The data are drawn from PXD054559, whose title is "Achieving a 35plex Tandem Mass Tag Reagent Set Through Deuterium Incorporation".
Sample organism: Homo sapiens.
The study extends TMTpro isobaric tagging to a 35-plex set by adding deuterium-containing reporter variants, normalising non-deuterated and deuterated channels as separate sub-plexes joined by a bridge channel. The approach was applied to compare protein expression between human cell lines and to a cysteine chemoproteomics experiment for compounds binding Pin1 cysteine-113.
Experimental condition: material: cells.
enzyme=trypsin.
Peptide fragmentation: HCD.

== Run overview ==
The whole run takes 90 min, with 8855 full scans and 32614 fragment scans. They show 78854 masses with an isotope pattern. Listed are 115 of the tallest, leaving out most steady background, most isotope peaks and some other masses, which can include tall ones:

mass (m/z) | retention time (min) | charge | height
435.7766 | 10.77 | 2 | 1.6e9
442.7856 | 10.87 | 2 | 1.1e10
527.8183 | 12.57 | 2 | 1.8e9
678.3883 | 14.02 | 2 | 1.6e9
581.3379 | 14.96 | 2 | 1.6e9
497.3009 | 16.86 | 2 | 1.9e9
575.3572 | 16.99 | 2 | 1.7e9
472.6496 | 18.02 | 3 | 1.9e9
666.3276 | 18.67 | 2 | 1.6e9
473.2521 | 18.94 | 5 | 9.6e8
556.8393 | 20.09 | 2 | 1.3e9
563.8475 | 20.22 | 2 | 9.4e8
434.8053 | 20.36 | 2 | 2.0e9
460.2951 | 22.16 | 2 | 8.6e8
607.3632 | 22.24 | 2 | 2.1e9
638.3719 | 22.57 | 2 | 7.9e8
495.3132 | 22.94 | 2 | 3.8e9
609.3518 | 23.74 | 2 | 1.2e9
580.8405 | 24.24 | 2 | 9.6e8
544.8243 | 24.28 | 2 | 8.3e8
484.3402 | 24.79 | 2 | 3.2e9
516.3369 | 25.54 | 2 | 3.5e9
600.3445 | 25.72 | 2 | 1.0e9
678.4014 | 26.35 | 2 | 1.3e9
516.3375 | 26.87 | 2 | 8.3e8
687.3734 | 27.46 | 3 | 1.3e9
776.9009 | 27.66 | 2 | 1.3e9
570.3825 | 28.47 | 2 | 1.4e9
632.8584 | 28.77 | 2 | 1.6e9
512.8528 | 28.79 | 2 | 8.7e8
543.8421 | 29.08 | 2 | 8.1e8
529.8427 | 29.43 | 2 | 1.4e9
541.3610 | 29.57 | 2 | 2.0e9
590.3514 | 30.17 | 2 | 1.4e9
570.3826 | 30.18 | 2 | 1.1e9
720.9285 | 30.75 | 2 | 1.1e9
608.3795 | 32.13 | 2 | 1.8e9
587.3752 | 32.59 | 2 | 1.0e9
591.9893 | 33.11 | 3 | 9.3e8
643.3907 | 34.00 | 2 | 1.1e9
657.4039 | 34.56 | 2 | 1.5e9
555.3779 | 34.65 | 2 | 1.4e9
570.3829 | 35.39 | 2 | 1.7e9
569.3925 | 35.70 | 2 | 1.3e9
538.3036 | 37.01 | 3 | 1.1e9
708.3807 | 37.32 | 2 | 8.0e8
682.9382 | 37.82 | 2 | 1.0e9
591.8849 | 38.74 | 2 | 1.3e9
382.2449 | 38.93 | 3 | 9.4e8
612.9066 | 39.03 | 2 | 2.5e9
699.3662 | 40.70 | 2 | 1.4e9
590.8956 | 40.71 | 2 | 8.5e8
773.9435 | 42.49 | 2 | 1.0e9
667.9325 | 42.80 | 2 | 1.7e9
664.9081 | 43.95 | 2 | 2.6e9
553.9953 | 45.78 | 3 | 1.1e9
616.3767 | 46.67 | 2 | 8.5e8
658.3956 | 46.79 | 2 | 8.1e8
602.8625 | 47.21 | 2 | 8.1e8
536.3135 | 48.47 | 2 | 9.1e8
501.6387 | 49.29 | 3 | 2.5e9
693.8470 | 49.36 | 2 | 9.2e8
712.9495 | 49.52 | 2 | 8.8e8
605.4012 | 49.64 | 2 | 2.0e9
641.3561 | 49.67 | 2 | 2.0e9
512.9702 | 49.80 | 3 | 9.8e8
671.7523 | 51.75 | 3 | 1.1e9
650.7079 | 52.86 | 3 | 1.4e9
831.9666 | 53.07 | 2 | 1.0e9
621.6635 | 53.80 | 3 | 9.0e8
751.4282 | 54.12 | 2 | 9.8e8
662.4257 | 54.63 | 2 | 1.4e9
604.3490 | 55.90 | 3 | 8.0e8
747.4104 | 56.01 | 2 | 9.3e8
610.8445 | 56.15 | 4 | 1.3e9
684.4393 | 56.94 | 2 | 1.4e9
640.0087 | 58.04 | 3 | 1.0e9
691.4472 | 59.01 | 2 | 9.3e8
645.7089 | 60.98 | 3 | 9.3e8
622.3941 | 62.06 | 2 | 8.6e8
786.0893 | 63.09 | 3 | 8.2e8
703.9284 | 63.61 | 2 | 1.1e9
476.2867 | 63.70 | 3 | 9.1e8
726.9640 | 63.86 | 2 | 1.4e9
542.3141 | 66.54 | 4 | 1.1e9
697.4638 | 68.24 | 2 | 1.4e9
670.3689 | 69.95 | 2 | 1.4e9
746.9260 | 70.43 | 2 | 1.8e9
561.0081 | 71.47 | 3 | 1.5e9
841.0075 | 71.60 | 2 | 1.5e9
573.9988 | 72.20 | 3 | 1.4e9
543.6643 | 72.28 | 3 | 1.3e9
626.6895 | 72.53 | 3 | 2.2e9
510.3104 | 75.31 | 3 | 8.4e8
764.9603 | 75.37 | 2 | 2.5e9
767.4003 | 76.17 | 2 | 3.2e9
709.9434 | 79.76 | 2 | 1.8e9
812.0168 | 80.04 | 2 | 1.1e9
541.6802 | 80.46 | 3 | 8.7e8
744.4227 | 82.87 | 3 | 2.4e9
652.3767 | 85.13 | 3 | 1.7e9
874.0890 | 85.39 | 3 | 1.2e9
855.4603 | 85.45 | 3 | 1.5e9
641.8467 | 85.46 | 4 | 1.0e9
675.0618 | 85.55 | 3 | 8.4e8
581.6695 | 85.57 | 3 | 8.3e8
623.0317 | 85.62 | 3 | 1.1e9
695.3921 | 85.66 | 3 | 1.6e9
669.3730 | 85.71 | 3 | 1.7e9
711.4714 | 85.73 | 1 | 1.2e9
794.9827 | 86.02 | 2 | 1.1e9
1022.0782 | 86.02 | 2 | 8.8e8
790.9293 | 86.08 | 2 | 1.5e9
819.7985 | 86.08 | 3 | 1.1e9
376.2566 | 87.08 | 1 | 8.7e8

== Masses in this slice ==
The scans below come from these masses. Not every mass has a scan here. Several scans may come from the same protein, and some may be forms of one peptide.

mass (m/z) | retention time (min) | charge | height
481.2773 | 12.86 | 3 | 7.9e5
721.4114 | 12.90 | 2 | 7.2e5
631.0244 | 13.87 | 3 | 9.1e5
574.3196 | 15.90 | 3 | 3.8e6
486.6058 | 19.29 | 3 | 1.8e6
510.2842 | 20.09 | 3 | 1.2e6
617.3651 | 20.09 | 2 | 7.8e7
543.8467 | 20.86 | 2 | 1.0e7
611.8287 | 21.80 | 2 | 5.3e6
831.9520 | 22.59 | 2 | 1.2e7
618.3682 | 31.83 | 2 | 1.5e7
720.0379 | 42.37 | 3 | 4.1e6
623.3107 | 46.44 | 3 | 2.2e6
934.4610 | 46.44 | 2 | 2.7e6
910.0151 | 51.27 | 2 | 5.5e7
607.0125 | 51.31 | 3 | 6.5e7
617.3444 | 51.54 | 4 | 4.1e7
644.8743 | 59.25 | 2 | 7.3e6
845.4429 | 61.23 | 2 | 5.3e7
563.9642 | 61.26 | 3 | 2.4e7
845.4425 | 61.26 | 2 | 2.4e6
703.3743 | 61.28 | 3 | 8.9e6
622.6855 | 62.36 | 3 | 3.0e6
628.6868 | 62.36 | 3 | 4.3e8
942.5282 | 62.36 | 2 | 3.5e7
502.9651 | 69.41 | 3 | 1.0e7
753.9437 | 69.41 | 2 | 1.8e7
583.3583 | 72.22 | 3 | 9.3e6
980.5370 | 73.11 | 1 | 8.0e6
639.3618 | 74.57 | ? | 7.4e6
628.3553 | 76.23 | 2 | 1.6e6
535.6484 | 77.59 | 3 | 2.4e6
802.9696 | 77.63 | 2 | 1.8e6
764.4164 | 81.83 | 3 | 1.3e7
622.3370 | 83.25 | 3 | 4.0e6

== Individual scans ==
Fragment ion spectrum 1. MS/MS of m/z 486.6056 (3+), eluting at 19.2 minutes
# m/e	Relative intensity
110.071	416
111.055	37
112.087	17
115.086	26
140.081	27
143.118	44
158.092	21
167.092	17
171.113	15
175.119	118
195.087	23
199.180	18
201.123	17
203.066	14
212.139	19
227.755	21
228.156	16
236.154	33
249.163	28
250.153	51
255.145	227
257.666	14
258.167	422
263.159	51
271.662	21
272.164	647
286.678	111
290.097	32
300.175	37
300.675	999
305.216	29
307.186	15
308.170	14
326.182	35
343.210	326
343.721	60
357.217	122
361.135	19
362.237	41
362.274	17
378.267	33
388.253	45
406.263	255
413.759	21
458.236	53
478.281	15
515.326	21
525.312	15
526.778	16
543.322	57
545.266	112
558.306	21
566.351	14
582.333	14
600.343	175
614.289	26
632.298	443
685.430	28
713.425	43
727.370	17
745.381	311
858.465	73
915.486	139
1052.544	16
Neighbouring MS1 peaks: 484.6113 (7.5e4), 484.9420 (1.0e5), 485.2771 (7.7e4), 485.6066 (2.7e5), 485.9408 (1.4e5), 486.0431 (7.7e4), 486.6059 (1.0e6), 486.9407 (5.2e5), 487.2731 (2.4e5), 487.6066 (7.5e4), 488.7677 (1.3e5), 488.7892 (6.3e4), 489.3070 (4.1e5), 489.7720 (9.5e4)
Best match: (+304.21)-THGLLSSDAPR
Match confidence: 0.99
Source protein: Phosphoribosyl pyrophosphate synthase-associated protein 2 (PRPSAP2, O60256)
Assignments: 110.071 [immonium H] | 112.087 [immonium R-NH3] | 143.118 [int. GL-CO] | 158.092 [y1-NH3] | 167.092 [int. HG-CO] | 171.113 [int. GL] | 175.119 [y1] | 195.087 [int. HG] | 201.123 [int. LS] | 203.066 [int. SD] | 255.145 [y2-NH3] | 263.159 [b2-H2O²⁺] | 272.164 [b2²⁺] | 290.097 [int. SSD] | 300.675 [b3²⁺] | 305.216 [cleaved tag] | 308.170 [int. HGL] | 326.182 [y3-NH3] | 343.210 [y3] | 357.217 [b4²⁺] | 361.135 [int. SSDA] | 378.267 [a1] | 406.263 [b1] | 413.759 [b5²⁺] | 458.236 [y4] | 515.326 [a2] | 525.312 [b2-H2O] | 526.778 [y10²⁺] | 543.322 [b2] | 545.266 [y5] | 558.306 [b8²⁺] | 582.333 [b3-H2O] | 600.343 [b3] | 614.289 [y6-H2O] | 632.298 [y6] | 685.430 [a4] | 713.425 [b4] | 727.370 [y7-H2O] | 745.381 [y7] | 858.465 [y8] | 915.486 [y9] | 1052.544 [y10]

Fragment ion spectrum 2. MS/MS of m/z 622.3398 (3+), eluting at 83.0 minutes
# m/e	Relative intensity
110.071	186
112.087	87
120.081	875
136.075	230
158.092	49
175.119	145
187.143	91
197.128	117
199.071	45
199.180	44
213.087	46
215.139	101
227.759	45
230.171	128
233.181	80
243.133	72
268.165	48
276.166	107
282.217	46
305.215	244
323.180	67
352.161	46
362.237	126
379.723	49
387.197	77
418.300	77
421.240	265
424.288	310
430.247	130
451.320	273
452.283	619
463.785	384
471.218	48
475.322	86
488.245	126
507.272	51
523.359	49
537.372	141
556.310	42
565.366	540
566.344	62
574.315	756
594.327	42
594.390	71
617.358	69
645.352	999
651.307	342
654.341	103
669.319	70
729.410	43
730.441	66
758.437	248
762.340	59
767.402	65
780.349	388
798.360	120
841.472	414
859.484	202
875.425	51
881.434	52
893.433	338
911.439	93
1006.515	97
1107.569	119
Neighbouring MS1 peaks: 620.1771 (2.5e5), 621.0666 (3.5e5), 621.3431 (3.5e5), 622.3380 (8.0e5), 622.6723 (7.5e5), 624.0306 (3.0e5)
Best match: no reliable match

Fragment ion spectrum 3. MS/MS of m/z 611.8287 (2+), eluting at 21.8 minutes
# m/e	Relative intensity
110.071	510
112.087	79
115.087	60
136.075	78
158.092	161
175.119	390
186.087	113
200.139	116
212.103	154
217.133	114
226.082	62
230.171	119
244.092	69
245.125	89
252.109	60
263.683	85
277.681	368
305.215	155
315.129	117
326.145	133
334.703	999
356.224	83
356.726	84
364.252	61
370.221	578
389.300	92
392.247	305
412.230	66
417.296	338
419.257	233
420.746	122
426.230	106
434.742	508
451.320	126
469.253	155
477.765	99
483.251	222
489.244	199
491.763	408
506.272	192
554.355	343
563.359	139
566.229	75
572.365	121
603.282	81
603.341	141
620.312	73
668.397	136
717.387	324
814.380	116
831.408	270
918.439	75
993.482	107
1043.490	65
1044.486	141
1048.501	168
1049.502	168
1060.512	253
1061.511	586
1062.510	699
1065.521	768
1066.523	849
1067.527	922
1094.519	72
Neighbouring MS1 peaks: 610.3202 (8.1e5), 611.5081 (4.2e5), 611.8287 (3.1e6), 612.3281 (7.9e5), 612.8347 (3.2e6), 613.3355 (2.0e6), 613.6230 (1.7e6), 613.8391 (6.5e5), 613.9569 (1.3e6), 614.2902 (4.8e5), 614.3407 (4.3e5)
Best match: (+304.21)-SPNNPFSR
Match confidence: 0.90
Source protein: Transcription termination factor 2 (TTF2, Q9UNY4)
Assignments: 112.087 [immonium R-NH3] | 158.092 [y1-NH3] | 175.119 [y1] | 245.125 [y2-NH3] | 305.215 [cleaved tag] | 364.252 [a1] | 392.247 [b1] | 489.244 [y4-NH3] | 506.272 [y4] | 603.282 [y5-NH3] | 603.341 [b3] | 620.312 [y5] | 717.387 [b4] | 814.380 [y7-NH3] | 831.408 [y7]

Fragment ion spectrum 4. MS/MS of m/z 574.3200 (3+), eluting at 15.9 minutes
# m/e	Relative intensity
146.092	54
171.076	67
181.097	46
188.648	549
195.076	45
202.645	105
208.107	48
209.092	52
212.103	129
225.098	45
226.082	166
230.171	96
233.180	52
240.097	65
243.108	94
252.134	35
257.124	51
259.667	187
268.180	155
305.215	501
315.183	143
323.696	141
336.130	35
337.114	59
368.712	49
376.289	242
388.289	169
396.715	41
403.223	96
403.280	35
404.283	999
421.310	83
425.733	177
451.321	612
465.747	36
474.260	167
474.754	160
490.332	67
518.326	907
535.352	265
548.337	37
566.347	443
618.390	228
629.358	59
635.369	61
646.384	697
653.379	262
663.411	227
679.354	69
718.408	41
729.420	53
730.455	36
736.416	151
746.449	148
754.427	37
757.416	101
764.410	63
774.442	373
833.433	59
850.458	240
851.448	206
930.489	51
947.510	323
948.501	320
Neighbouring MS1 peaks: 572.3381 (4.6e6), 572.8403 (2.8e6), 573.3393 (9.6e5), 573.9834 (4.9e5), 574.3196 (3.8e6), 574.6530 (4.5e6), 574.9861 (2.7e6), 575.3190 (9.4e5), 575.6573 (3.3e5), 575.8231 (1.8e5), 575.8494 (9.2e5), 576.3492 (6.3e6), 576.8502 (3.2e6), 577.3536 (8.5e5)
Best match: (+304.21)-VNQQPNT(-18.01)SDK(+304.21)
Match confidence: 0.85
Source protein: Ubiquitin carboxyl-terminal hydrolase 14 (USP14, P54578)
Assignments: 171.076 [int. T(-18.01)S] | 212.103 [int. PN] | 243.108 [int. NQ] | 257.124 [int. QQ] | 305.215 [cleaved tag] | 368.712 [y4²⁺] | 376.289 [a1] | 404.283 [b1] | 425.733 [y5²⁺] | 451.321 [y1] | 465.747 [y6-NH3²⁺] | 474.260 [y6²⁺] | 490.332 [a2] | 518.326 [b2] | 548.337 [y2-H2O] | 566.347 [y2] | 618.390 [a3] | 629.358 [b3-NH3] | 635.369 [y3-H2O] | 646.384 [b3] | 653.379 [y3] | 718.408 [y4-H2O] | 736.416 [y4] | 746.449 [a4] | 757.416 [b4-NH3] | 774.442 [b4] | 833.433 [y5-NH3] | 850.458 [y5] | 930.489 [y6-NH3] | 947.510 [y6]

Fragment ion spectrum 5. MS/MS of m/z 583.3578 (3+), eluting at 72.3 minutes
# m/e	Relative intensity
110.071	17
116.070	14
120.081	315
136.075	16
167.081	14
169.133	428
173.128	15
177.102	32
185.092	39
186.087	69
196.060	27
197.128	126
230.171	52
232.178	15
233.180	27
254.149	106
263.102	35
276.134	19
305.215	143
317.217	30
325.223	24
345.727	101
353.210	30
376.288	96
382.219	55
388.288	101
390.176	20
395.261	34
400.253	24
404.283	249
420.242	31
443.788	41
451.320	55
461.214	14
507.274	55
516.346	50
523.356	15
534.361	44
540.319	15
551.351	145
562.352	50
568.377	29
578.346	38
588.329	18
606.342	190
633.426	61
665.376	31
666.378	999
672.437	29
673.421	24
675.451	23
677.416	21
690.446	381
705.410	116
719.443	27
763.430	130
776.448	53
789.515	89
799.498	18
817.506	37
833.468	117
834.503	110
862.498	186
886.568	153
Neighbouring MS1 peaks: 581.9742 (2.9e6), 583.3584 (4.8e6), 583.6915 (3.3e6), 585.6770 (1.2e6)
Best match: (+304.21)-VFDPVPVGVT(-18.01)K(+304.21)
Match confidence: 0.90
Source protein: ATP-dependent RNA helicase A (DHX9, Q08211)
Assignments: 120.081 [immonium F] | 169.133 [int. PV-CO] | 197.128 [int. PV] | 254.149 [int. PVG] | 263.102 [int. FD] | 305.215 [cleaved tag] | 317.217 [y3²⁺] | 345.727 [y4²⁺] | 376.288 [a1] | 395.261 [y5²⁺] | 404.283 [b1] | 443.788 [y6²⁺] | 451.320 [y1] | 516.346 [y2-H2O] | 523.356 [a2] | 534.361 [y2] | 551.351 [b2] | 633.426 [y3] | 666.378 [b3] | 672.437 [y4-H2O] | 673.421 [y4-NH3] | 690.446 [y4] | 763.430 [b4] | 789.515 [y5] | 834.503 [a5] | 862.498 [b5] | 886.568 [y6]

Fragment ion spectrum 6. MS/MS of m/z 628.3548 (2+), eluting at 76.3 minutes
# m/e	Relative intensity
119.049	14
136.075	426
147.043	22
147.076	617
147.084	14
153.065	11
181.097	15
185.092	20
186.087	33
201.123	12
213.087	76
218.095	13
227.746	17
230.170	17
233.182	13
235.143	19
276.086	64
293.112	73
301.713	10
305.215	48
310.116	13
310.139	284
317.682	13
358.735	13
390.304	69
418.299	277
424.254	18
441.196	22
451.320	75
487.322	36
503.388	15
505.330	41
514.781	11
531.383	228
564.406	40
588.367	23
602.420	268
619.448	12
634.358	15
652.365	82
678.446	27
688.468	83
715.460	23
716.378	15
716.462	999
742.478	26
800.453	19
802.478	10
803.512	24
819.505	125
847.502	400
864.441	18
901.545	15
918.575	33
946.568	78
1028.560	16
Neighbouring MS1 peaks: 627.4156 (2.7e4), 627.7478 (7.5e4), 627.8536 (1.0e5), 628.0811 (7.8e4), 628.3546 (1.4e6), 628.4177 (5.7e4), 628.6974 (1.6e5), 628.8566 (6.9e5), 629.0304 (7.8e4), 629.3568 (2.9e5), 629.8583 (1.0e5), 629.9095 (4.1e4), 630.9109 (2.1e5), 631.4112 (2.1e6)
Best match: (+304.21)-LLANMVYQ
Match confidence: 0.99
Source protein: Proteasome subunit beta type-5 (PSMB5, P28074)
Assignments: 136.075 [immonium Y] | 147.076 [y1] | 186.087 [int. AN] | 293.112 [y2-NH3] | 305.215 [cleaved tag] | 310.139 [y2] | 390.304 [a1] | 418.299 [b1] | 503.388 [a2] | 531.383 [b2] | 602.420 [b3] | 688.468 [a4] | 716.462 [b4] | 819.505 [a5] | 847.502 [b5] | 918.575 [a6] | 946.568 [b6]

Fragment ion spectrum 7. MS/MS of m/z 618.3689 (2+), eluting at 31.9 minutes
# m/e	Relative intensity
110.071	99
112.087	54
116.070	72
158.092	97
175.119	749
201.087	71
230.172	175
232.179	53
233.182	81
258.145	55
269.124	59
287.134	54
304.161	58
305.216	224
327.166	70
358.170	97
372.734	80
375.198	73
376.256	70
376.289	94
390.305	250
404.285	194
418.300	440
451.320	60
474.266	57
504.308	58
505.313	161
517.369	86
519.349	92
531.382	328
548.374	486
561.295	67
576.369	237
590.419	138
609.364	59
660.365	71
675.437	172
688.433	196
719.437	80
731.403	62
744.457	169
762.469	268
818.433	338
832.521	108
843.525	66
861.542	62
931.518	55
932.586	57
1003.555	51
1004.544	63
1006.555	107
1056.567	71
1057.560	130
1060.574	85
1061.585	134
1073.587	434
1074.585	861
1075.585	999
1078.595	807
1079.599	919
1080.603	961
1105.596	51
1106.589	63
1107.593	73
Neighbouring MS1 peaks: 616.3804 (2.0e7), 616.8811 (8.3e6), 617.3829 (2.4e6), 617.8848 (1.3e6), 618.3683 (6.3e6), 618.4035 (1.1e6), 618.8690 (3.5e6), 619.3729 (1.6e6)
Best match: (+304.21)-ISAVSVAER
Match confidence: 0.99
Source protein: ATP-dependent RNA helicase A (DHX9, Q08211)
Assignments: 112.087 [immonium R-NH3] | 158.092 [y1-NH3] | 175.119 [y1] | 258.145 [int. SAV] | 287.134 [y2-NH3] | 304.161 [y2] | 305.216 [cleaved tag] | 358.170 [y3-NH3] | 375.198 [y3] | 390.305 [a1] | 418.300 [b1] | 474.266 [y4] | 548.374 [a3] | 561.295 [y5] | 576.369 [b3] | 609.364 [precursor-H2O²⁺] | 660.365 [y6] | 675.437 [b4] | 731.403 [y7] | 744.457 [b5-H2O] | 762.469 [b5] | 818.433 [y8] | 843.525 [b6-H2O] | 861.542 [b6] | 932.586 [b7]

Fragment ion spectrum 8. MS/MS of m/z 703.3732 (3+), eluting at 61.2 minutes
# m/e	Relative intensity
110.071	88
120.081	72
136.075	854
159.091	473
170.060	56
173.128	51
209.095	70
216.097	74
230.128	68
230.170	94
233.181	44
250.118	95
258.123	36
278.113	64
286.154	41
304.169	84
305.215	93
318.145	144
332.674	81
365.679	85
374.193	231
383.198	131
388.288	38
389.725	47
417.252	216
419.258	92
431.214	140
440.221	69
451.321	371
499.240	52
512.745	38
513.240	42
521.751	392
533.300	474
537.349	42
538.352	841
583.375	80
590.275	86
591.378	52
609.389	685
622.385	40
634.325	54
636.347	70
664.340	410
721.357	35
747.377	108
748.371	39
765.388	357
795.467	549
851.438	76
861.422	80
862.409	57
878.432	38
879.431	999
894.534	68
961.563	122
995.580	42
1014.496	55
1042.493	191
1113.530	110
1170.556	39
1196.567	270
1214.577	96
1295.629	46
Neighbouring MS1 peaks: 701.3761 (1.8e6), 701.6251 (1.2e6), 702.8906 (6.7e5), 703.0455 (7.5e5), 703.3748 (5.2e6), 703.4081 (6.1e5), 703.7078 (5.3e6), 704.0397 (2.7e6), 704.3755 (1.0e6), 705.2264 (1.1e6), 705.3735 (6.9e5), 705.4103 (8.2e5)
Best match: (+304.21)-NNMTNYATVWASK(+304.21)
Match confidence: 0.99
Source protein: ATP-dependent RNA helicase A (DHX9, Q08211)
Assignments: 136.075 [immonium Y] | 159.091 [immonium W] | 216.097 [int. TN] | 230.128 [int. WA-CO] | 250.118 [int. NY-CO] | 258.123 [int. WA] | 278.113 [int. NY] | 286.154 [int. VW] | 305.215 [cleaved tag] | 389.725 [y4-NH3²⁺] | 419.258 [b1] | 451.321 [y1] | 533.300 [b2] | 538.352 [y2] | 591.378 [y3-H2O] | 609.389 [y3] | 636.347 [a3] | 664.340 [b3] | 747.377 [b4-H2O] | 765.388 [b4] | 795.467 [y4] | 851.438 [a5] | 861.422 [b5-H2O] | 862.409 [b5-NH3] | 879.431 [b5] | 894.534 [y5] | 995.580 [y6] | 1014.496 [a6] | 1042.493 [b6] | 1113.530 [b7] | 1196.567 [b8-H2O] | 1214.577 [b8] | 1295.629 [b9-H2O]

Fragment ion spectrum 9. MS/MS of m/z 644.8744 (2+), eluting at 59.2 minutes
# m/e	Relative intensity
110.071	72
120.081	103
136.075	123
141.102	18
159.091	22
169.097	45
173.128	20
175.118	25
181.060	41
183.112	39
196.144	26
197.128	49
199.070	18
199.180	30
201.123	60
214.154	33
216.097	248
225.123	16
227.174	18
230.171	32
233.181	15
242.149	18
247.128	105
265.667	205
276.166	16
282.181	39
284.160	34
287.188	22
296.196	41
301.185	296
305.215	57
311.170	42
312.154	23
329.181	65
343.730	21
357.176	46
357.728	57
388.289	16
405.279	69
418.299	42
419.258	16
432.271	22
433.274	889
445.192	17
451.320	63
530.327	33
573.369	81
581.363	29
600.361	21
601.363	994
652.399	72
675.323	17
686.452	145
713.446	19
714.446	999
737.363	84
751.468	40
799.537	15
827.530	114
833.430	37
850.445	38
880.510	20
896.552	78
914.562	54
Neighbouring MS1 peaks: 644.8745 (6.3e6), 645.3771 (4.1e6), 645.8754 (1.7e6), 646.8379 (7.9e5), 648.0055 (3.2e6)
Best match: (+304.21)-QPAIISQLD
Match confidence: 0.99
Source protein: ATP-dependent RNA helicase A (DHX9, Q08211)
Assignments: 141.102 [int. PA-CO] | 169.097 [int. PA] | 173.128 [int. IS-CO] | 183.112 [int. IS-H2O] | 199.180 [int. II-CO] | 201.123 [int. IS] | 214.154 [int. QL-CO] | 216.097 [int. SQ] | 227.174 [int. II] | 242.149 [int. QL] | 247.128 [y2] | 282.181 [int. PAI] | 305.215 [cleaved tag] | 311.170 [int. ISQ-H2O] | 329.181 [int. ISQ] | 357.176 [y3-H2O] | 405.279 [a1] | 433.274 [b1] | 445.192 [y4-NH3] | 530.327 [b2] | 573.369 [a3] | 601.363 [b3] | 686.452 [a4] | 714.446 [b4] | 799.537 [a5] | 827.530 [b5] | 896.552 [b6-H2O] | 914.562 [b6]

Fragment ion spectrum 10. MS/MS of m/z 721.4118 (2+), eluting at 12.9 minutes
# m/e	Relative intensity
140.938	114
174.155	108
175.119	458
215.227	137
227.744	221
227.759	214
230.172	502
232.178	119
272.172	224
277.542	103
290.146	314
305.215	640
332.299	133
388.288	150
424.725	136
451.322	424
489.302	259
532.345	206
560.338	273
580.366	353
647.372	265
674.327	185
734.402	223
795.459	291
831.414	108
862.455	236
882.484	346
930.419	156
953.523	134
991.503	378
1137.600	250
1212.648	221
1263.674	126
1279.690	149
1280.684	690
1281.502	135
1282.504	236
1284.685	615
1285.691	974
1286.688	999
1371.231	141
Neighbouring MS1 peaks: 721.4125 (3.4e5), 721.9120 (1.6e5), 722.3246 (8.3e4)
Best match: (+304.21)-PSASSQEK(+304.21)
Match confidence: 0.99
Source protein: Transcription termination factor 2 (TTF2, Q9UNY4)
Assignments: 305.215 [cleaved tag] | 451.322 [y1] | 489.302 [b2] | 532.345 [a3] | 560.338 [b3] | 580.366 [y2] | 647.372 [b4] | 734.402 [b5] | 795.459 [y4] | 862.455 [b6] | 882.484 [y5] | 953.523 [y6] | 991.503 [b7]

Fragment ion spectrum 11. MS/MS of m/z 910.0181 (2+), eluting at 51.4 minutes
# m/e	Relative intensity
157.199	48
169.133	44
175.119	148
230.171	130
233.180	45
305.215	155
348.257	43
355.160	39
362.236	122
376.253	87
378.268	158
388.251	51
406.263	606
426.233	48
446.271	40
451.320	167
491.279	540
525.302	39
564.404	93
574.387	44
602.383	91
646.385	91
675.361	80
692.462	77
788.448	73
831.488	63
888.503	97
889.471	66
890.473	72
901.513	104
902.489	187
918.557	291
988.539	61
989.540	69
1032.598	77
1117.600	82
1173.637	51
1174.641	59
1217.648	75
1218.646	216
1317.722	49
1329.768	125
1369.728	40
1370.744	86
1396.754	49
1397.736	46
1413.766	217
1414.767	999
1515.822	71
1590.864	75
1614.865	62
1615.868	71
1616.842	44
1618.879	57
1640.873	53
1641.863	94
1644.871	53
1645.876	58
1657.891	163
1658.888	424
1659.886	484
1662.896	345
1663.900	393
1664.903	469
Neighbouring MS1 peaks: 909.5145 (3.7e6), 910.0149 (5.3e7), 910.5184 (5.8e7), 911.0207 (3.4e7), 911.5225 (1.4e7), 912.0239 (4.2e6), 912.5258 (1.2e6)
Best match: (+304.21)-TPVTQVNEVTGTLR
Match confidence: 0.99
Source protein: Large ribosomal subunit protein mL49 (MRPL49, Q13405)
Assignments: 175.119 [y1] | 305.215 [cleaved tag] | 378.268 [a1] | 406.263 [b1] | 426.233 [int. PVTQ] | 446.271 [y4] | 525.302 [int. PVTQV] | 574.387 [a3] | 602.383 [b3] | 646.385 [y6] | 831.488 [b5] | 889.471 [y8] | 890.473 [y8 13C] | 988.539 [y9] | 989.540 [y9 13C] | 1173.637 [b8] | 1174.641 [b8 13C] | 1217.648 [y11] | 1413.766 [y13]

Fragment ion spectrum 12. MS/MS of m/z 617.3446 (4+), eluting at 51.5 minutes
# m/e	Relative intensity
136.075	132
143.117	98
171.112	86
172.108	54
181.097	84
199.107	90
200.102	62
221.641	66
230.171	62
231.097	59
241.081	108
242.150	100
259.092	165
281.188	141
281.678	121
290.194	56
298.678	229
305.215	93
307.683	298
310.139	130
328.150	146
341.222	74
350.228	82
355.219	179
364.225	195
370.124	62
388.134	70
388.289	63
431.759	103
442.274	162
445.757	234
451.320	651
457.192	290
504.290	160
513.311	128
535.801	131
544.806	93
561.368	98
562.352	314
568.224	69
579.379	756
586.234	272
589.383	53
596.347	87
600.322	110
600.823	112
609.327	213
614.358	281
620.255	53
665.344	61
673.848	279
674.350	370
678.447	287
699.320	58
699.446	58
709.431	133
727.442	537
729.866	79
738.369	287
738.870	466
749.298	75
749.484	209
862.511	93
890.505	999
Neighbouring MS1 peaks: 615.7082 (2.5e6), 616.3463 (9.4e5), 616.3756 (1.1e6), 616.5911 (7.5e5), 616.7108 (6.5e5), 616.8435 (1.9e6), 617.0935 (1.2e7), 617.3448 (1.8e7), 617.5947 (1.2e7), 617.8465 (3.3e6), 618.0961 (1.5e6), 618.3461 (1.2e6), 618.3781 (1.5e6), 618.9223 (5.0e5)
Best match: (+304.21)-HATIYPTEEELQAVQK(+304.21) via the M+1 peak
Match confidence: 0.99
Source protein: Zinc finger RNA-binding protein (ZFR, Q96KR1)
Assignments: 136.075 [immonium Y] | 143.117 [int. AV-CO] | 171.112 [int. AV] | 172.108 [int. QA-CO] | 181.097 [int. PT-H2O] | 199.107 [int. PT] | 200.102 [int. QA] | 221.641 [b1²⁺] | 231.097 [int. TE] | 241.081 [int. EE-H2O] | 242.150 [int. LQ] | 259.092 [int. EE] | 281.678 [y2-NH3²⁺] | 290.194 [y2²⁺] | 298.678 [b3-H2O²⁺] | 305.215 [cleaved tag] | 307.683 [b3²⁺] | 310.139 [int. PTE-H2O] | 328.150 [int. PTE] | 355.219 [b4-H2O²⁺] | 364.225 [b4²⁺] | 370.124 [int. EEE-H2O] | 388.134 [int. EEE] | 442.274 [b1] | 445.757 [b5²⁺] | 451.320 [y1] | 457.192 [int. PTEE] | 513.311 [b2] | 535.801 [b7-H2O²⁺] | 544.806 [b7²⁺] | 561.368 [y2-H2O] | 562.352 [y2-NH3] | 579.379 [y2] | 586.234 [int. PTEEE] | 596.347 [b3-H2O] | 600.322 [b8-H2O²⁺] | 600.823 [b8-H2O²⁺ 13C] | 609.327 [b8²⁺] | 614.358 [b3] | 673.848 [b9²⁺] | 674.350 [b9²⁺ 13C] | 678.447 [y3] | 699.320 [int. PTEEEL] | 699.446 [a4] | 709.431 [b4-H2O] | 727.442 [b4] | 738.369 [b10²⁺] | 738.870 [b10²⁺ 13C] | 749.484 [y4] | 862.511 [a5] | 890.505 [b5]

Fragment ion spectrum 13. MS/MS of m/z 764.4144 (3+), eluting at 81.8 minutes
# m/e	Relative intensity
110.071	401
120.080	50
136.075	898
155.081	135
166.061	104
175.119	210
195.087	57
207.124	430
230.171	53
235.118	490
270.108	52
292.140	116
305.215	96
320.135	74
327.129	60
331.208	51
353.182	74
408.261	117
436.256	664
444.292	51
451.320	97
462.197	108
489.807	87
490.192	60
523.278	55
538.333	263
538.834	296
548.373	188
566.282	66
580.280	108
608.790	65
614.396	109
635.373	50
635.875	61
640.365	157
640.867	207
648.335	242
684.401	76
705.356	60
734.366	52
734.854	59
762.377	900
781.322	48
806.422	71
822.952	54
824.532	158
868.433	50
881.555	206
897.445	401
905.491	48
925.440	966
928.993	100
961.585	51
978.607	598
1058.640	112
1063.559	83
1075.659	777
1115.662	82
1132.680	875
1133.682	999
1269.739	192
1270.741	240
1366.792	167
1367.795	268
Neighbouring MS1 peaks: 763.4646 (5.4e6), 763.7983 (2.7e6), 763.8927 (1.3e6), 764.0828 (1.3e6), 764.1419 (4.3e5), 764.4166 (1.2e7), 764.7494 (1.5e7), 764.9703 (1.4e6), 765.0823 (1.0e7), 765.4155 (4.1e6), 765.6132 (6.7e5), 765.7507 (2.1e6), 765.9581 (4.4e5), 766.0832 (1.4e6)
Best match: (+304.21)-MPDGGYPHGPPGPLGLLGVR
Match confidence: 0.99
Source protein: Zinc finger RNA-binding protein (ZFR, Q96KR1)
Assignments: 110.071 [immonium H] | 136.075 [immonium Y] | 155.081 [int. GP] | 175.119 [y1] | 195.087 [int. HG] | 207.124 [int. PH-CO] | 235.118 [int. PH] | 270.108 [int. PDG] | 292.140 [int. PHG] | 305.215 [cleaved tag] | 327.129 [int. PDGG] | 331.208 [y3] | 408.261 [a1] | 436.256 [b1] | 444.292 [y4] | 489.807 [y10²⁺] | 490.192 [int. PDGGY] | 538.333 [y11²⁺] | 538.834 [y11²⁺ 13C] | 580.280 [b8²⁺] | 608.790 [b9²⁺] | 614.396 [y6] | 635.373 [y13²⁺] | 635.875 [y13²⁺ 13C] | 648.335 [b3] | 705.356 [b4] | 762.377 [b5] | 824.532 [y8] | 881.555 [y9] | 897.445 [a6] | 925.440 [b6] | 961.585 [y10-NH3] | 978.607 [y10] | 1058.640 [y11-NH3] | 1075.659 [y11] | 1115.662 [y12-NH3] | 1132.680 [y12] | 1133.682 [y12 13C] | 1269.739 [y13] | 1270.741 [y13 13C] | 1366.792 [y14] | 1367.795 [y14 13C]

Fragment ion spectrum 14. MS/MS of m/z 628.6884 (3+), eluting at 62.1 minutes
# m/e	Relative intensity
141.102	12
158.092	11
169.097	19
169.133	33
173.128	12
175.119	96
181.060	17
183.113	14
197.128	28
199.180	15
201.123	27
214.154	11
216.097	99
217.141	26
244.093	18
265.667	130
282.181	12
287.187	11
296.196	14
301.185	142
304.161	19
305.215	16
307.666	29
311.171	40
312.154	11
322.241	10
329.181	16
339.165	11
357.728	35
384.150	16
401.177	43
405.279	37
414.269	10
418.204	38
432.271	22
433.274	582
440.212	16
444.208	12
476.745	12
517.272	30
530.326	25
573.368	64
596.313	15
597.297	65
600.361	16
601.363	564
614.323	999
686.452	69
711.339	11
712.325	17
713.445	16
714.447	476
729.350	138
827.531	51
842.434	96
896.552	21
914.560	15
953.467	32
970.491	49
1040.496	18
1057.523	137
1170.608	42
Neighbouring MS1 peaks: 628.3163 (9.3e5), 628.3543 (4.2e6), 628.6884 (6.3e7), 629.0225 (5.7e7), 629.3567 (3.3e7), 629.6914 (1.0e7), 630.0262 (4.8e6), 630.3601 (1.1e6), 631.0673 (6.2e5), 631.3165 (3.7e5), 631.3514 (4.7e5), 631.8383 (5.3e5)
Against scan 9, the neutral mass is about 595.31 Da heavier. Shared peaks include that scan's b1, b2, b3, b4, b5 and b6. Shifted by that mass: scan 9's y2 to 842.434 (y7 here).
Best match: (+304.21)-QPAIISQLDPVNER
Match confidence: 0.99
Source protein: ATP-dependent RNA helicase A (DHX9, Q08211)
Assignments: 141.102 [int. PA-CO] | 158.092 [y1-NH3] | 169.097 [int. PA] | 169.133 [int. PV-CO] | 173.128 [int. IS-CO] | 175.119 [y1] | 183.113 [int. IS-H2O] | 197.128 [int. PV] | 201.123 [int. IS] | 216.097 [int. SQ] | 244.093 [int. NE] | 282.181 [int. PAI] | 304.161 [y2] | 305.215 [cleaved tag] | 307.666 [y5²⁺] | 311.171 [int. PVN] | 312.154 [int. DPV] | 329.181 [int. ISQ] | 401.177 [y3-NH3] | 405.279 [a1] | 418.204 [y3] | 433.274 [b1] | 440.212 [int. PVNE] | 444.208 [int. SQLD] | 476.745 [y8-H2O²⁺] | 517.272 [y4] | 530.326 [b2] | 573.368 [a3] | 596.313 [y5-H2O] | 597.297 [y5-NH3] | 601.363 [b3] | 614.323 [y5] | 686.452 [a4] | 711.339 [y6-H2O] | 712.325 [y6-NH3] | 714.447 [b4] | 729.350 [y6] | 827.531 [b5] | 842.434 [y7] | 896.552 [b6-H2O] | 914.560 [b6] | 953.467 [y8-NH3] | 970.491 [y8] | 1040.496 [y9-NH3] | 1057.523 [y9] | 1170.608 [y10]

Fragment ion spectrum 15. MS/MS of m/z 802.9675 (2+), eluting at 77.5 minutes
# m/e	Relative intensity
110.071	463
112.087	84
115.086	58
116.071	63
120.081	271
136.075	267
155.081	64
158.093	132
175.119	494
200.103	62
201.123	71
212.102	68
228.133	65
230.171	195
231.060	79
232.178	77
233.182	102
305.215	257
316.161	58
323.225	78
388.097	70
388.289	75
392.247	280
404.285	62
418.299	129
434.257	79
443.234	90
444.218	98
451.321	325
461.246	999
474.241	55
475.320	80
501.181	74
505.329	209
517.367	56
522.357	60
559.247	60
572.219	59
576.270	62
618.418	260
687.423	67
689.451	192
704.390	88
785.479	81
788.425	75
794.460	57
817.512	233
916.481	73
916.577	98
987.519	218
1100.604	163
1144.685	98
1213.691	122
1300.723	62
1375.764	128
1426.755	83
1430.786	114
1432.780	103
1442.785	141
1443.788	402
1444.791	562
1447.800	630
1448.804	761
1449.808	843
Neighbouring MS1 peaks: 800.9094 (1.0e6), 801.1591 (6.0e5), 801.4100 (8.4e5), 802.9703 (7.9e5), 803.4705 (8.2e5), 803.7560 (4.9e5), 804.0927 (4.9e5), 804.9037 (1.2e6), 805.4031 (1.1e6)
Best match: (+304.21)-SILAQVLDQSAR
Match confidence: 0.99
Source protein: Programmed cell death protein 5 (PDCD5, O14737)
Assignments: 112.087 [immonium R-NH3] | 158.093 [y1-NH3] | 175.119 [y1] | 305.215 [cleaved tag] | 316.161 [y3-NH3] | 392.247 [b1] | 443.234 [y4-H2O] | 444.218 [y4-NH3] | 461.246 [y4] | 505.329 [b2] | 559.247 [y5-NH3] | 576.270 [y5] | 618.418 [b3] | 689.451 [b4] | 788.425 [y7] | 794.460 [precursor-NH3²⁺] | 817.512 [b5] | 916.481 [y8] | 916.577 [b6] | 987.519 [y9] | 1100.604 [y10] | 1144.685 [b8] | 1213.691 [y11]

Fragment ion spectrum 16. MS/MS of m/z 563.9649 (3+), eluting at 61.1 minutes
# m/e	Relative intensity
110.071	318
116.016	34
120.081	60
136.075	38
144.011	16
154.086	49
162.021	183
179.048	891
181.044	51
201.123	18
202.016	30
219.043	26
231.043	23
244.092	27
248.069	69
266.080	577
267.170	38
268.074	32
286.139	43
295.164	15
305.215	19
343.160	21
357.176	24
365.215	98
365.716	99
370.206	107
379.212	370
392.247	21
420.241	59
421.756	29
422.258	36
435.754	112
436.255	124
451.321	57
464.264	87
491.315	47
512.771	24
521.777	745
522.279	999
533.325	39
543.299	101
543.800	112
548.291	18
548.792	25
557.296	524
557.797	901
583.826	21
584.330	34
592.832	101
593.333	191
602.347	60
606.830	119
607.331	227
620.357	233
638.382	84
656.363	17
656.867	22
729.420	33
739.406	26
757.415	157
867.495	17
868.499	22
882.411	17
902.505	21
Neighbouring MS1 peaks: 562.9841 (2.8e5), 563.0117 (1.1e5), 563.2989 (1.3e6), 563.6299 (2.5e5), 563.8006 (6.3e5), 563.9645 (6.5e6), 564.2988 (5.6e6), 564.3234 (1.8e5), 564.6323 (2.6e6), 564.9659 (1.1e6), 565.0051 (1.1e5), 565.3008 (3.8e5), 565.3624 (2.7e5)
Best match: (+304.21)-DLSHIGDAVVISC(+57.02)
Match confidence: 0.99
Source protein: Proliferating cell nuclear antigen (PCNA, P12004)
Assignments: 110.071 [immonium H] | 179.048 [y1] | 201.123 [int. LS] | 244.092 [int. GDA] | 248.069 [y2-H2O] | 266.080 [y2] | 286.139 [int. IGD] | 305.215 [cleaved tag] | 343.160 [int. GDAV] | 357.176 [int. IGDA] | 370.206 [b4-H2O²⁺] | 379.212 [b4²⁺] | 392.247 [a1] | 420.241 [b1] | 435.754 [b5²⁺] | 436.255 [b5²⁺ 13C] | 464.264 [b6²⁺] | 512.771 [b7-H2O²⁺] | 521.777 [b7²⁺] | 533.325 [b2] | 548.291 [b8-H2O²⁺] | 548.792 [b8-H2O²⁺ 13C] | 557.296 [b8²⁺] | 602.347 [b3-H2O] | 606.830 [b9²⁺] | 620.357 [b3] | 656.363 [b10²⁺] | 656.867 [b10²⁺ 13C] | 729.420 [a4] | 739.406 [b4-H2O] | 757.415 [b4]

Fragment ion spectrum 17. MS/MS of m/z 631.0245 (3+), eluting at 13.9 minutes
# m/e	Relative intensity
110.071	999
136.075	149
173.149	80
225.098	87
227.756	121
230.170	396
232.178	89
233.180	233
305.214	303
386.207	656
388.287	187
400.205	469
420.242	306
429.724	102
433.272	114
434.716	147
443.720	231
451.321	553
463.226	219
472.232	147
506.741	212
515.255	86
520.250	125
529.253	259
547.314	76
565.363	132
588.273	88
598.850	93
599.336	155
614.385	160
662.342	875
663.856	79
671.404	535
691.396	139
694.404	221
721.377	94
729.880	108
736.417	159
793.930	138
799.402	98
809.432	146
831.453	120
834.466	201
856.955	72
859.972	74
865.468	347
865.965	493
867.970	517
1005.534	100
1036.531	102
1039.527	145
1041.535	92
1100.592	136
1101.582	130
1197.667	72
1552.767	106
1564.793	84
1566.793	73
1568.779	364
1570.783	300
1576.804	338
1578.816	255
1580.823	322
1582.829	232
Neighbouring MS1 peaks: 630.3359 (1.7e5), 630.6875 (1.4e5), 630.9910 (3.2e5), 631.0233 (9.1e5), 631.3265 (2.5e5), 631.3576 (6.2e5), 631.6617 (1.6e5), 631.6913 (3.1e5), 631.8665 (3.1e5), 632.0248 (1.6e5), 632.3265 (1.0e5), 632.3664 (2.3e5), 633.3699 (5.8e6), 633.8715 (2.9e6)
Best match: (+304.21)-DK(+304.21)TEDENK(+304.21)
Match confidence: 0.90
Source protein: Torsin-1A-interacting protein 2 (TOR1AIP2, Q8NFQ8)
Assignments: 305.214 [cleaved tag] | 420.242 [b1] | 451.321 [y1] | 565.363 [y2] | 599.336 [b5²⁺] | 663.856 [b6²⁺] | 694.404 [y3] | 736.417 [y7²⁺] | 809.432 [y4] | 1039.527 [y6] | 1197.667 [b5]

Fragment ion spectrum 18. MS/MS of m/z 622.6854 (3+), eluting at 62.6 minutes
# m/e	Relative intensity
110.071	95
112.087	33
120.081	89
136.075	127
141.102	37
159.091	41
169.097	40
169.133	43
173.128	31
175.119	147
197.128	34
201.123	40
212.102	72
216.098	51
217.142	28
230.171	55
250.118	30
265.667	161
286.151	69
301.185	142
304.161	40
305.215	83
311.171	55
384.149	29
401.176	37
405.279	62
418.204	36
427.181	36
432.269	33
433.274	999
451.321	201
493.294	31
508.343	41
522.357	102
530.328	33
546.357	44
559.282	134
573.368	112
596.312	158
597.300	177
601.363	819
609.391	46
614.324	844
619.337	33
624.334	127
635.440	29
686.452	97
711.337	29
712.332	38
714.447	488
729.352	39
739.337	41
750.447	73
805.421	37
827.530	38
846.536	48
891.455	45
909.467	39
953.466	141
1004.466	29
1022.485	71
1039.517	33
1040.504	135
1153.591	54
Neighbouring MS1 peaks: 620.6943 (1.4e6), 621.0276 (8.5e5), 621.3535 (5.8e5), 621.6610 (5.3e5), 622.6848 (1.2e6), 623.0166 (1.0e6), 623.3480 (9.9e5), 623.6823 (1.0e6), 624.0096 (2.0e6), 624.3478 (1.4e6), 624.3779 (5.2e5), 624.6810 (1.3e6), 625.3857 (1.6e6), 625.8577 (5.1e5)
Relative to scan 14, this peptide measures about 18.01 Da lighter. Recurring here: that scan's b3, b4, b5, y1, y2, y3, y5 and y6. Shifted by that mass: scan 14's y9 to 1039.517.
Best match: (+304.21)-QPAIIS(-18.01)QLDPVNER
Match confidence: 0.90
Source protein: ATP-dependent RNA helicase A (DHX9, Q08211)
Assignments: 112.087 [immonium R-NH3] | 141.102 [int. PA-CO] | 169.097 [int. PA] | 169.133 [int. PV-CO] | 175.119 [y1] | 197.128 [int. PV] | 286.151 [y2-H2O] | 304.161 [y2] | 305.215 [cleaved tag] | 311.171 [int. IS(-18.01)Q] | 401.176 [y3-NH3] | 405.279 [a1] | 418.204 [y3] | 433.274 [b1] | 530.328 [b2] | 573.368 [a3] | 596.312 [y5-H2O] | 597.300 [y5-NH3] | 601.363 [b3] | 614.324 [y5] | 624.334 [y11-H2O²⁺] | 686.452 [a4] | 711.337 [y6-H2O] | 712.332 [y6-NH3] | 714.447 [b4] | 729.352 [y6] | 827.530 [b5] | 953.466 [y8-NH3] | 1022.485 [y9-NH3] | 1039.517 [y9]

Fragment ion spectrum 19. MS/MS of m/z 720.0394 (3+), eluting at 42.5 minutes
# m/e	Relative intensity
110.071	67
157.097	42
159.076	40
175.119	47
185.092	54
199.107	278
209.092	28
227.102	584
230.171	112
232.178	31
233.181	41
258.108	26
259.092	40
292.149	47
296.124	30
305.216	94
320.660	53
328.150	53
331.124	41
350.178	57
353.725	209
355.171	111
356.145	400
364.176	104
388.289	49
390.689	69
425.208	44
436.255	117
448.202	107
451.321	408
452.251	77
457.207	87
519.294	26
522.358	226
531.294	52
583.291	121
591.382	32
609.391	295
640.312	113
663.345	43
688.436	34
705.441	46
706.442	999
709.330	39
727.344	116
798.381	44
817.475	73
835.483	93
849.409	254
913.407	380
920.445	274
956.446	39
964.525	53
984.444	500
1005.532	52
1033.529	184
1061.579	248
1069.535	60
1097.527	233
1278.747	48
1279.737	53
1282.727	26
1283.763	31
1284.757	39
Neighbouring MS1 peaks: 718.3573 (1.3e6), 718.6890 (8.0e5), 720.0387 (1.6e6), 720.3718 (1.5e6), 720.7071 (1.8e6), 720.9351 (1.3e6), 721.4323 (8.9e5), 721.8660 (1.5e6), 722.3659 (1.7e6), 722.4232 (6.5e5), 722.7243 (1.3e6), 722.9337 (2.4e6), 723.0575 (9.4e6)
Best match: (+304.21)-MM(+15.99)GSADALPEEPSAK(+304.21)
Match confidence: 0.65
Alternatives: (+304.21)-M(+15.99)MGSADALPEEPSAK(+304.21), probability 0.30
Source protein: Ubiquitin carboxyl-terminal hydrolase 14 (USP14, P54578)
Assignments, taking the likeliest candidate: 157.097 [int. PS-CO] | 159.076 [int. SA] | 185.092 [int. PS] | 199.107 [int. PE-CO] | 209.092 [int. PE-H2O] | 227.102 [int. PE] | 258.108 [int. ADA] | 259.092 [int. EE] | 305.216 [cleaved tag] | 331.124 [int. GSAD] | 353.725 [y4²⁺] | 356.145 [int. PEE] | 436.255 [b1] | 451.321 [y1] | 519.294 [b2-CH4SO] | 522.358 [y2] | 531.294 [y7²⁺] | 583.291 [b2] | 591.382 [y3-H2O] | 609.391 [y3] | 640.312 [b3] | 663.345 [b4-CH4SO] | 688.436 [y4-H2O] | 706.442 [y4] | 709.330 [b4-H2O] | 727.344 [b4] | 798.381 [b5] | 817.475 [y5-H2O] | 835.483 [y5] | 849.409 [b6-CH4SO] | 913.407 [b6] | 920.445 [b7-CH4SO] | 956.446 [a7] | 964.525 [y6] | 984.444 [b7] | 1033.529 [b8-CH4SO] | 1061.579 [y7] | 1069.535 [a8] | 1097.527 [b8]

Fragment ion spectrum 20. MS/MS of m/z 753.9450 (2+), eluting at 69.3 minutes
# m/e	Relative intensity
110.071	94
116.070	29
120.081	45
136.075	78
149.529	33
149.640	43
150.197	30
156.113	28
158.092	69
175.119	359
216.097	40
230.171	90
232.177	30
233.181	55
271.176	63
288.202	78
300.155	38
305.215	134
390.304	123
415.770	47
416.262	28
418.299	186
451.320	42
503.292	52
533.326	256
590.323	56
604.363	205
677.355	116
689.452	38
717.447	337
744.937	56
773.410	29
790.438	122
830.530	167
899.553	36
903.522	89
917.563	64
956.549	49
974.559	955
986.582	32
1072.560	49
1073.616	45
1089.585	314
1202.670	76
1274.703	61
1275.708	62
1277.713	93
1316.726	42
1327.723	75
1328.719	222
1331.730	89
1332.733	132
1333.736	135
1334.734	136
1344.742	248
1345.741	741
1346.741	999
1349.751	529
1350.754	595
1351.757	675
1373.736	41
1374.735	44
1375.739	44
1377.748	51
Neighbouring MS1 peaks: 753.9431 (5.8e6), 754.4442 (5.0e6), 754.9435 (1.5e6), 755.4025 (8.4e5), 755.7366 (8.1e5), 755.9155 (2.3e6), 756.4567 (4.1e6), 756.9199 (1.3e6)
Best match: (+304.21)-IDALLSSSQIR
Match confidence: 0.99
Source protein: Spermatogenesis-defective protein 39 homolog (VIPAS39, Q9H9C1)
Assignments: 158.092 [y1-NH3] | 175.119 [y1] | 216.097 [int. SQ] | 271.176 [y2-NH3] | 288.202 [y2] | 300.155 [int. DAL] | 305.215 [cleaved tag] | 390.304 [a1] | 416.262 [y3] | 418.299 [b1] | 503.292 [y4] | 533.326 [b2] | 590.323 [y5] | 604.363 [b3] | 677.355 [y6] | 689.452 [a4] | 717.447 [b4] | 744.937 [precursor-H2O²⁺] | 773.410 [y7-NH3] | 790.438 [y7] | 830.530 [b5] | 899.553 [b6-H2O] | 903.522 [y8] | 917.563 [b6] | 956.549 [y9-H2O] | 974.559 [y9] | 986.582 [b7-H2O] | 1072.560 [y10-NH3] | 1073.616 [b8-H2O] | 1089.585 [y10] | 1202.670 [b9-NH3]

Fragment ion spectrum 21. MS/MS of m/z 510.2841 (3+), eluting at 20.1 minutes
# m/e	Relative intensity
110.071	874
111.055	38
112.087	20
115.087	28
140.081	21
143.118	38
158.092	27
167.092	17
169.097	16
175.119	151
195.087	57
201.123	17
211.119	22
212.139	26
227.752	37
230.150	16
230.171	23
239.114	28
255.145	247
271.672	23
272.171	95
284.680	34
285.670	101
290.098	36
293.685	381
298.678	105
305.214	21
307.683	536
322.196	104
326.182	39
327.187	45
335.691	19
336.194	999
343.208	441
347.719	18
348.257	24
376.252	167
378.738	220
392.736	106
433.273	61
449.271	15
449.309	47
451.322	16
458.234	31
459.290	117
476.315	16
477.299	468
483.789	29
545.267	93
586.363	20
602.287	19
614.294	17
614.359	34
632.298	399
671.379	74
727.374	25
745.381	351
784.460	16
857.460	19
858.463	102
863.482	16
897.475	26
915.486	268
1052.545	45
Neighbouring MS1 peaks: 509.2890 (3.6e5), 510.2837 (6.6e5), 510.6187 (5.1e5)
Relative to scan 1, the neutral mass is about 71.04 Da heavier. The peaks in common include scan 1's y3, y4, y5, y6, y7, y8, y9 and y10. Moved by the same mass, divided by the ion's charge: scan 1's b1 to 477.299 (b2 here), b2 to 614.359 (b3 here), b2²⁺ to 307.683 (b3²⁺ here), b3 to 671.379 (b4 here), b3²⁺ to 336.194 (b4²⁺ here).
Best match: (+304.21)-ATHGLLSSDAPR
Match confidence: 0.99
Source protein: Phosphoribosyl pyrophosphate synthase-associated protein 2 (PRPSAP2, O60256)
Assignments: 110.071 [immonium H] | 112.087 [immonium R-NH3] | 158.092 [y1-NH3] | 167.092 [int. HG-CO] | 169.097 [int. AP] | 175.119 [y1] | 195.087 [int. HG] | 201.123 [int. LS] | 211.119 [int. TH-CO] | 239.114 [int. TH] | 255.145 [y2-NH3] | 272.171 [y2] | 290.098 [int. SSD] | 298.678 [b3-H2O²⁺] | 305.214 [cleaved tag] | 307.683 [b3²⁺] | 326.182 [y3-NH3] | 327.187 [b4-H2O²⁺] | 336.194 [b4²⁺] | 343.208 [y3] | 348.257 [a1] | 376.252 [b1] | 392.736 [b5²⁺] | 449.271 [b6²⁺] | 449.309 [a2] | 458.234 [y4] | 459.290 [b2-H2O] | 477.299 [b2] | 483.789 [b7-H2O²⁺] | 545.267 [y5] | 586.363 [a3] | 614.294 [y6-H2O] | 614.359 [b3] | 632.298 [y6] | 671.379 [b4] | 727.374 [y7-H2O] | 745.381 [y7] | 784.460 [b5] | 858.463 [y8] | 897.475 [y9-H2O] | 915.486 [y9] | 1052.545 [y10]

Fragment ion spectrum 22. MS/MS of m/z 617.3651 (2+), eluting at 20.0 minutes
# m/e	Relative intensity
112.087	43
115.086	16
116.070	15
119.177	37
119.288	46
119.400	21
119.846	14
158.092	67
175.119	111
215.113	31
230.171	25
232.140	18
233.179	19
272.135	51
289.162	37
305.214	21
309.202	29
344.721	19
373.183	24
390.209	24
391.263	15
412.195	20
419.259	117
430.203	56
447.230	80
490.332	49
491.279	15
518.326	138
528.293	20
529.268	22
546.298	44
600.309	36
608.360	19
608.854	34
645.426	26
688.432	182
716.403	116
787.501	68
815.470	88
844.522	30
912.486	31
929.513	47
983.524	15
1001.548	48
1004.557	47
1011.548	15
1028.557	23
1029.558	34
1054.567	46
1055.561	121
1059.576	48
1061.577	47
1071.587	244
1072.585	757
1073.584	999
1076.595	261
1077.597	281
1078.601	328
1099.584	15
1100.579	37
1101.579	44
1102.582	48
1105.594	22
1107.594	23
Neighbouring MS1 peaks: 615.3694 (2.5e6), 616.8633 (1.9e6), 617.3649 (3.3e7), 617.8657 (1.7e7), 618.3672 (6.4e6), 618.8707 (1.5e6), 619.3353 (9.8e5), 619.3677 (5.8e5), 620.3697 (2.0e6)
Best match: (+304.21)-NVVAVGTGGR
Match confidence: 0.99
Source protein: Cytoplasmic 60S subunit biogenesis factor ZNF622 (ZNF622, Q969S3)
Assignments: 112.087 [immonium R-NH3] | 158.092 [y1-NH3] | 175.119 [y1] | 215.113 [y2-NH3] | 232.140 [y2] | 272.135 [y3-NH3] | 289.162 [y3] | 305.214 [cleaved tag] | 373.183 [y4-NH3] | 390.209 [y4] | 391.263 [a1] | 419.259 [b1] | 430.203 [y5-NH3] | 447.230 [y5] | 490.332 [a2] | 518.326 [b2] | 528.293 [y6-H2O] | 529.268 [y6-NH3] | 546.298 [y6] | 600.309 [y7-NH3] | 608.360 [precursor-H2O²⁺] | 608.854 [precursor-NH3²⁺] | 688.432 [b4] | 716.403 [y8] | 787.501 [b5] | 815.470 [y9] | 844.522 [b6]

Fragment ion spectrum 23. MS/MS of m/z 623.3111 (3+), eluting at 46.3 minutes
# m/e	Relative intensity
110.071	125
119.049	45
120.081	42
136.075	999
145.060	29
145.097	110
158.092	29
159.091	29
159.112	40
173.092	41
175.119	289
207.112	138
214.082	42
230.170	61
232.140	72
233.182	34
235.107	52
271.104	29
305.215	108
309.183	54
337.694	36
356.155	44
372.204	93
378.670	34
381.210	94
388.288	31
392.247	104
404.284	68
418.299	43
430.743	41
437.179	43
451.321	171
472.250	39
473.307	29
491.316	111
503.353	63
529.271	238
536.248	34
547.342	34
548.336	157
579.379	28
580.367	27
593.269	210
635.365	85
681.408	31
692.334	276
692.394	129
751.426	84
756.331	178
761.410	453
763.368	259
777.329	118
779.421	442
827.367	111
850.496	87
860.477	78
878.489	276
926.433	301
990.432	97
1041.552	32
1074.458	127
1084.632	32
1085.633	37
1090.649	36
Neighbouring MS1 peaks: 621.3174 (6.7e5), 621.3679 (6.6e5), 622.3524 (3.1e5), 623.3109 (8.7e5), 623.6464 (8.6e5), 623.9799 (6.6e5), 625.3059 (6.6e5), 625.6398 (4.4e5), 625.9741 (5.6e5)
Best match: (+304.21)-SVGSGSVYAYGVM(+15.99)DR
Match confidence: 0.99
Source protein: Proteasome subunit beta type-5 (PSMB5, P28074)
Assignments: 136.075 [immonium Y] | 145.060 [int. GS] | 158.092 [y1-NH3] | 175.119 [y1] | 207.112 [int. YA-CO] | 235.107 [int. YA] | 305.215 [cleaved tag] | 378.670 [y6²⁺] | 392.247 [b1] | 437.179 [y3] | 472.250 [y4-CH4SO] | 473.307 [b2-H2O] | 491.316 [b2] | 529.271 [y5-CH4SO] | 536.248 [y4] | 548.336 [b3] | 593.269 [y5] | 635.365 [b4] | 692.334 [y6-CH4SO] | 692.394 [b5] | 751.426 [a6] | 756.331 [y6] | 761.410 [b6-H2O] | 763.368 [y7-CH4SO] | 779.421 [b6] | 827.367 [y7] | 850.496 [a7] | 860.477 [b7-H2O] | 878.489 [b7] | 926.433 [y8-CH4SO] | 990.432 [y8] | 1041.552 [b8]

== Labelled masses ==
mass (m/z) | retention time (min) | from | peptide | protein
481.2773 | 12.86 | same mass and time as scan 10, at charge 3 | (+304.21)-PSASSQEK(+304.21) | TTF2
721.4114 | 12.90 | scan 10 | (+304.21)-PSASSQEK(+304.21) | TTF2
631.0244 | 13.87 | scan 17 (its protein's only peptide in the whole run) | (+304.21)-DK(+304.21)TEDENK(+304.21) | TOR1AIP2 (rests on one peptide)
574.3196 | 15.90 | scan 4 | (+304.21)-VNQQPNT(-18.01)SDK(+304.21) | USP14
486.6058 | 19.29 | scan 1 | (+304.21)-THGLLSSDAPR | PRPSAP2
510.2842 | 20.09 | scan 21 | (+304.21)-ATHGLLSSDAPR | PRPSAP2
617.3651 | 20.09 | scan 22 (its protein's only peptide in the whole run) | (+304.21)-NVVAVGTGGR | ZNF622 (rests on one peptide)
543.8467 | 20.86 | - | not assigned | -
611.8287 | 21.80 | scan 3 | (+304.21)-SPNNPFSR | TTF2
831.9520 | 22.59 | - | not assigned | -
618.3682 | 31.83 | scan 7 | (+304.21)-ISAVSVAER | DHX9
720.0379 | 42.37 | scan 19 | (+304.21)-MM(+15.99)GSADALPEEPSAK(+304.21) (site uncertain) | USP14
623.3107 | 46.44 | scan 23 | (+304.21)-SVGSGSVYAYGVM(+15.99)DR | PSMB5
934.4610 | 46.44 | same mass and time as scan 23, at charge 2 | (+304.21)-SVGSGSVYAYGVM(+15.99)DR | PSMB5
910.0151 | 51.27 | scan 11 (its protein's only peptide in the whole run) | (+304.21)-TPVTQVNEVTGTLR | MRPL49 (rests on one peptide)
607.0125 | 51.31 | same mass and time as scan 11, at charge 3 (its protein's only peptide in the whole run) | (+304.21)-TPVTQVNEVTGTLR | MRPL49 (rests on one peptide)
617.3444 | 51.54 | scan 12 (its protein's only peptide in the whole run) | (+304.21)-HATIYPTEEELQAVQK(+304.21) via the M+1 peak | ZFR (rests on one peptide)
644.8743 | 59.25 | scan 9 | (+304.21)-QPAIISQLD | DHX9
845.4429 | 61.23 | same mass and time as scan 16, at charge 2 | (+304.21)-DLSHIGDAVVISC(+57.02) | PCNA
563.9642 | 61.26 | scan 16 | (+304.21)-DLSHIGDAVVISC(+57.02) | PCNA
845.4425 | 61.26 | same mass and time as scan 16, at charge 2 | (+304.21)-DLSHIGDAVVISC(+57.02) | PCNA
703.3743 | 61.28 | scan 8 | (+304.21)-NNMTNYATVWASK(+304.21) | DHX9
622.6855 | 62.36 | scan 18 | (+304.21)-QPAIIS(-18.01)QLDPVNER | DHX9
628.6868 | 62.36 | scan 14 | (+304.21)-QPAIISQLDPVNER | DHX9
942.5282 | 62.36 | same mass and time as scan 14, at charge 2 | (+304.21)-QPAIISQLDPVNER | DHX9
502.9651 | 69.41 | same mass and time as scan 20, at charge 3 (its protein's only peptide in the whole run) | (+304.21)-IDALLSSSQIR | VIPAS39 (rests on one peptide)
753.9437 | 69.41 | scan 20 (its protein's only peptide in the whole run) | (+304.21)-IDALLSSSQIR | VIPAS39 (rests on one peptide)
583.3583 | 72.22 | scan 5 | (+304.21)-VFDPVPVGVT(-18.01)K(+304.21) | DHX9
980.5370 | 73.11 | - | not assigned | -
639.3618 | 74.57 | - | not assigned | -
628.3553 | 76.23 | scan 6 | (+304.21)-LLANMVYQ | PSMB5
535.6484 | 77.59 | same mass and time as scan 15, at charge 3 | (+304.21)-SILAQVLDQSAR | PDCD5
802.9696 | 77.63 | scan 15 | (+304.21)-SILAQVLDQSAR | PDCD5
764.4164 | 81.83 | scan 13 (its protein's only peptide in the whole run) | (+304.21)-MPDGGYPHGPPGPLGLLGVR | ZFR (rests on one peptide)
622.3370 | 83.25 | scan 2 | not assigned | -

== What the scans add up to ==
- Scans 1 and 21: 2 peptides of Phosphoribosyl pyrophosphate synthase-associated protein 2 (PRPSAP2, O60256). These scans cover residues 297-308 of its 369 residues.
- Scans 3 and 10: 2 peptides of Transcription termination factor 2 (TTF2, Q9UNY4). These scans cover residues 232-239 and 883-890 of its 1162 residues.
- Scans 4 and 19: 2 peptides of Ubiquitin carboxyl-terminal hydrolase 14 (USP14, P54578). These scans cover residues 71-85 and 382-391 of its 494 residues.
- Scans 5, 7, 8, 9, 14 and 18: 5 peptides of ATP-dependent RNA helicase A (DHX9, Q08211). These scans cover residues 448-456, 698-708, 743-755 and 1117-1130 of its 1270 residues.
- Scans 6 and 23: 2 peptides of Proteasome subunit beta type-5 (PSMB5, P28074). These scans cover residues 141-148 and 186-200 of its 263 residues.
- Scans 12 and 13: 2 peptides of Zinc finger RNA-binding protein (ZFR, Q96KR1). These scans cover residues 684-703 and 731-746 of its 1074 residues.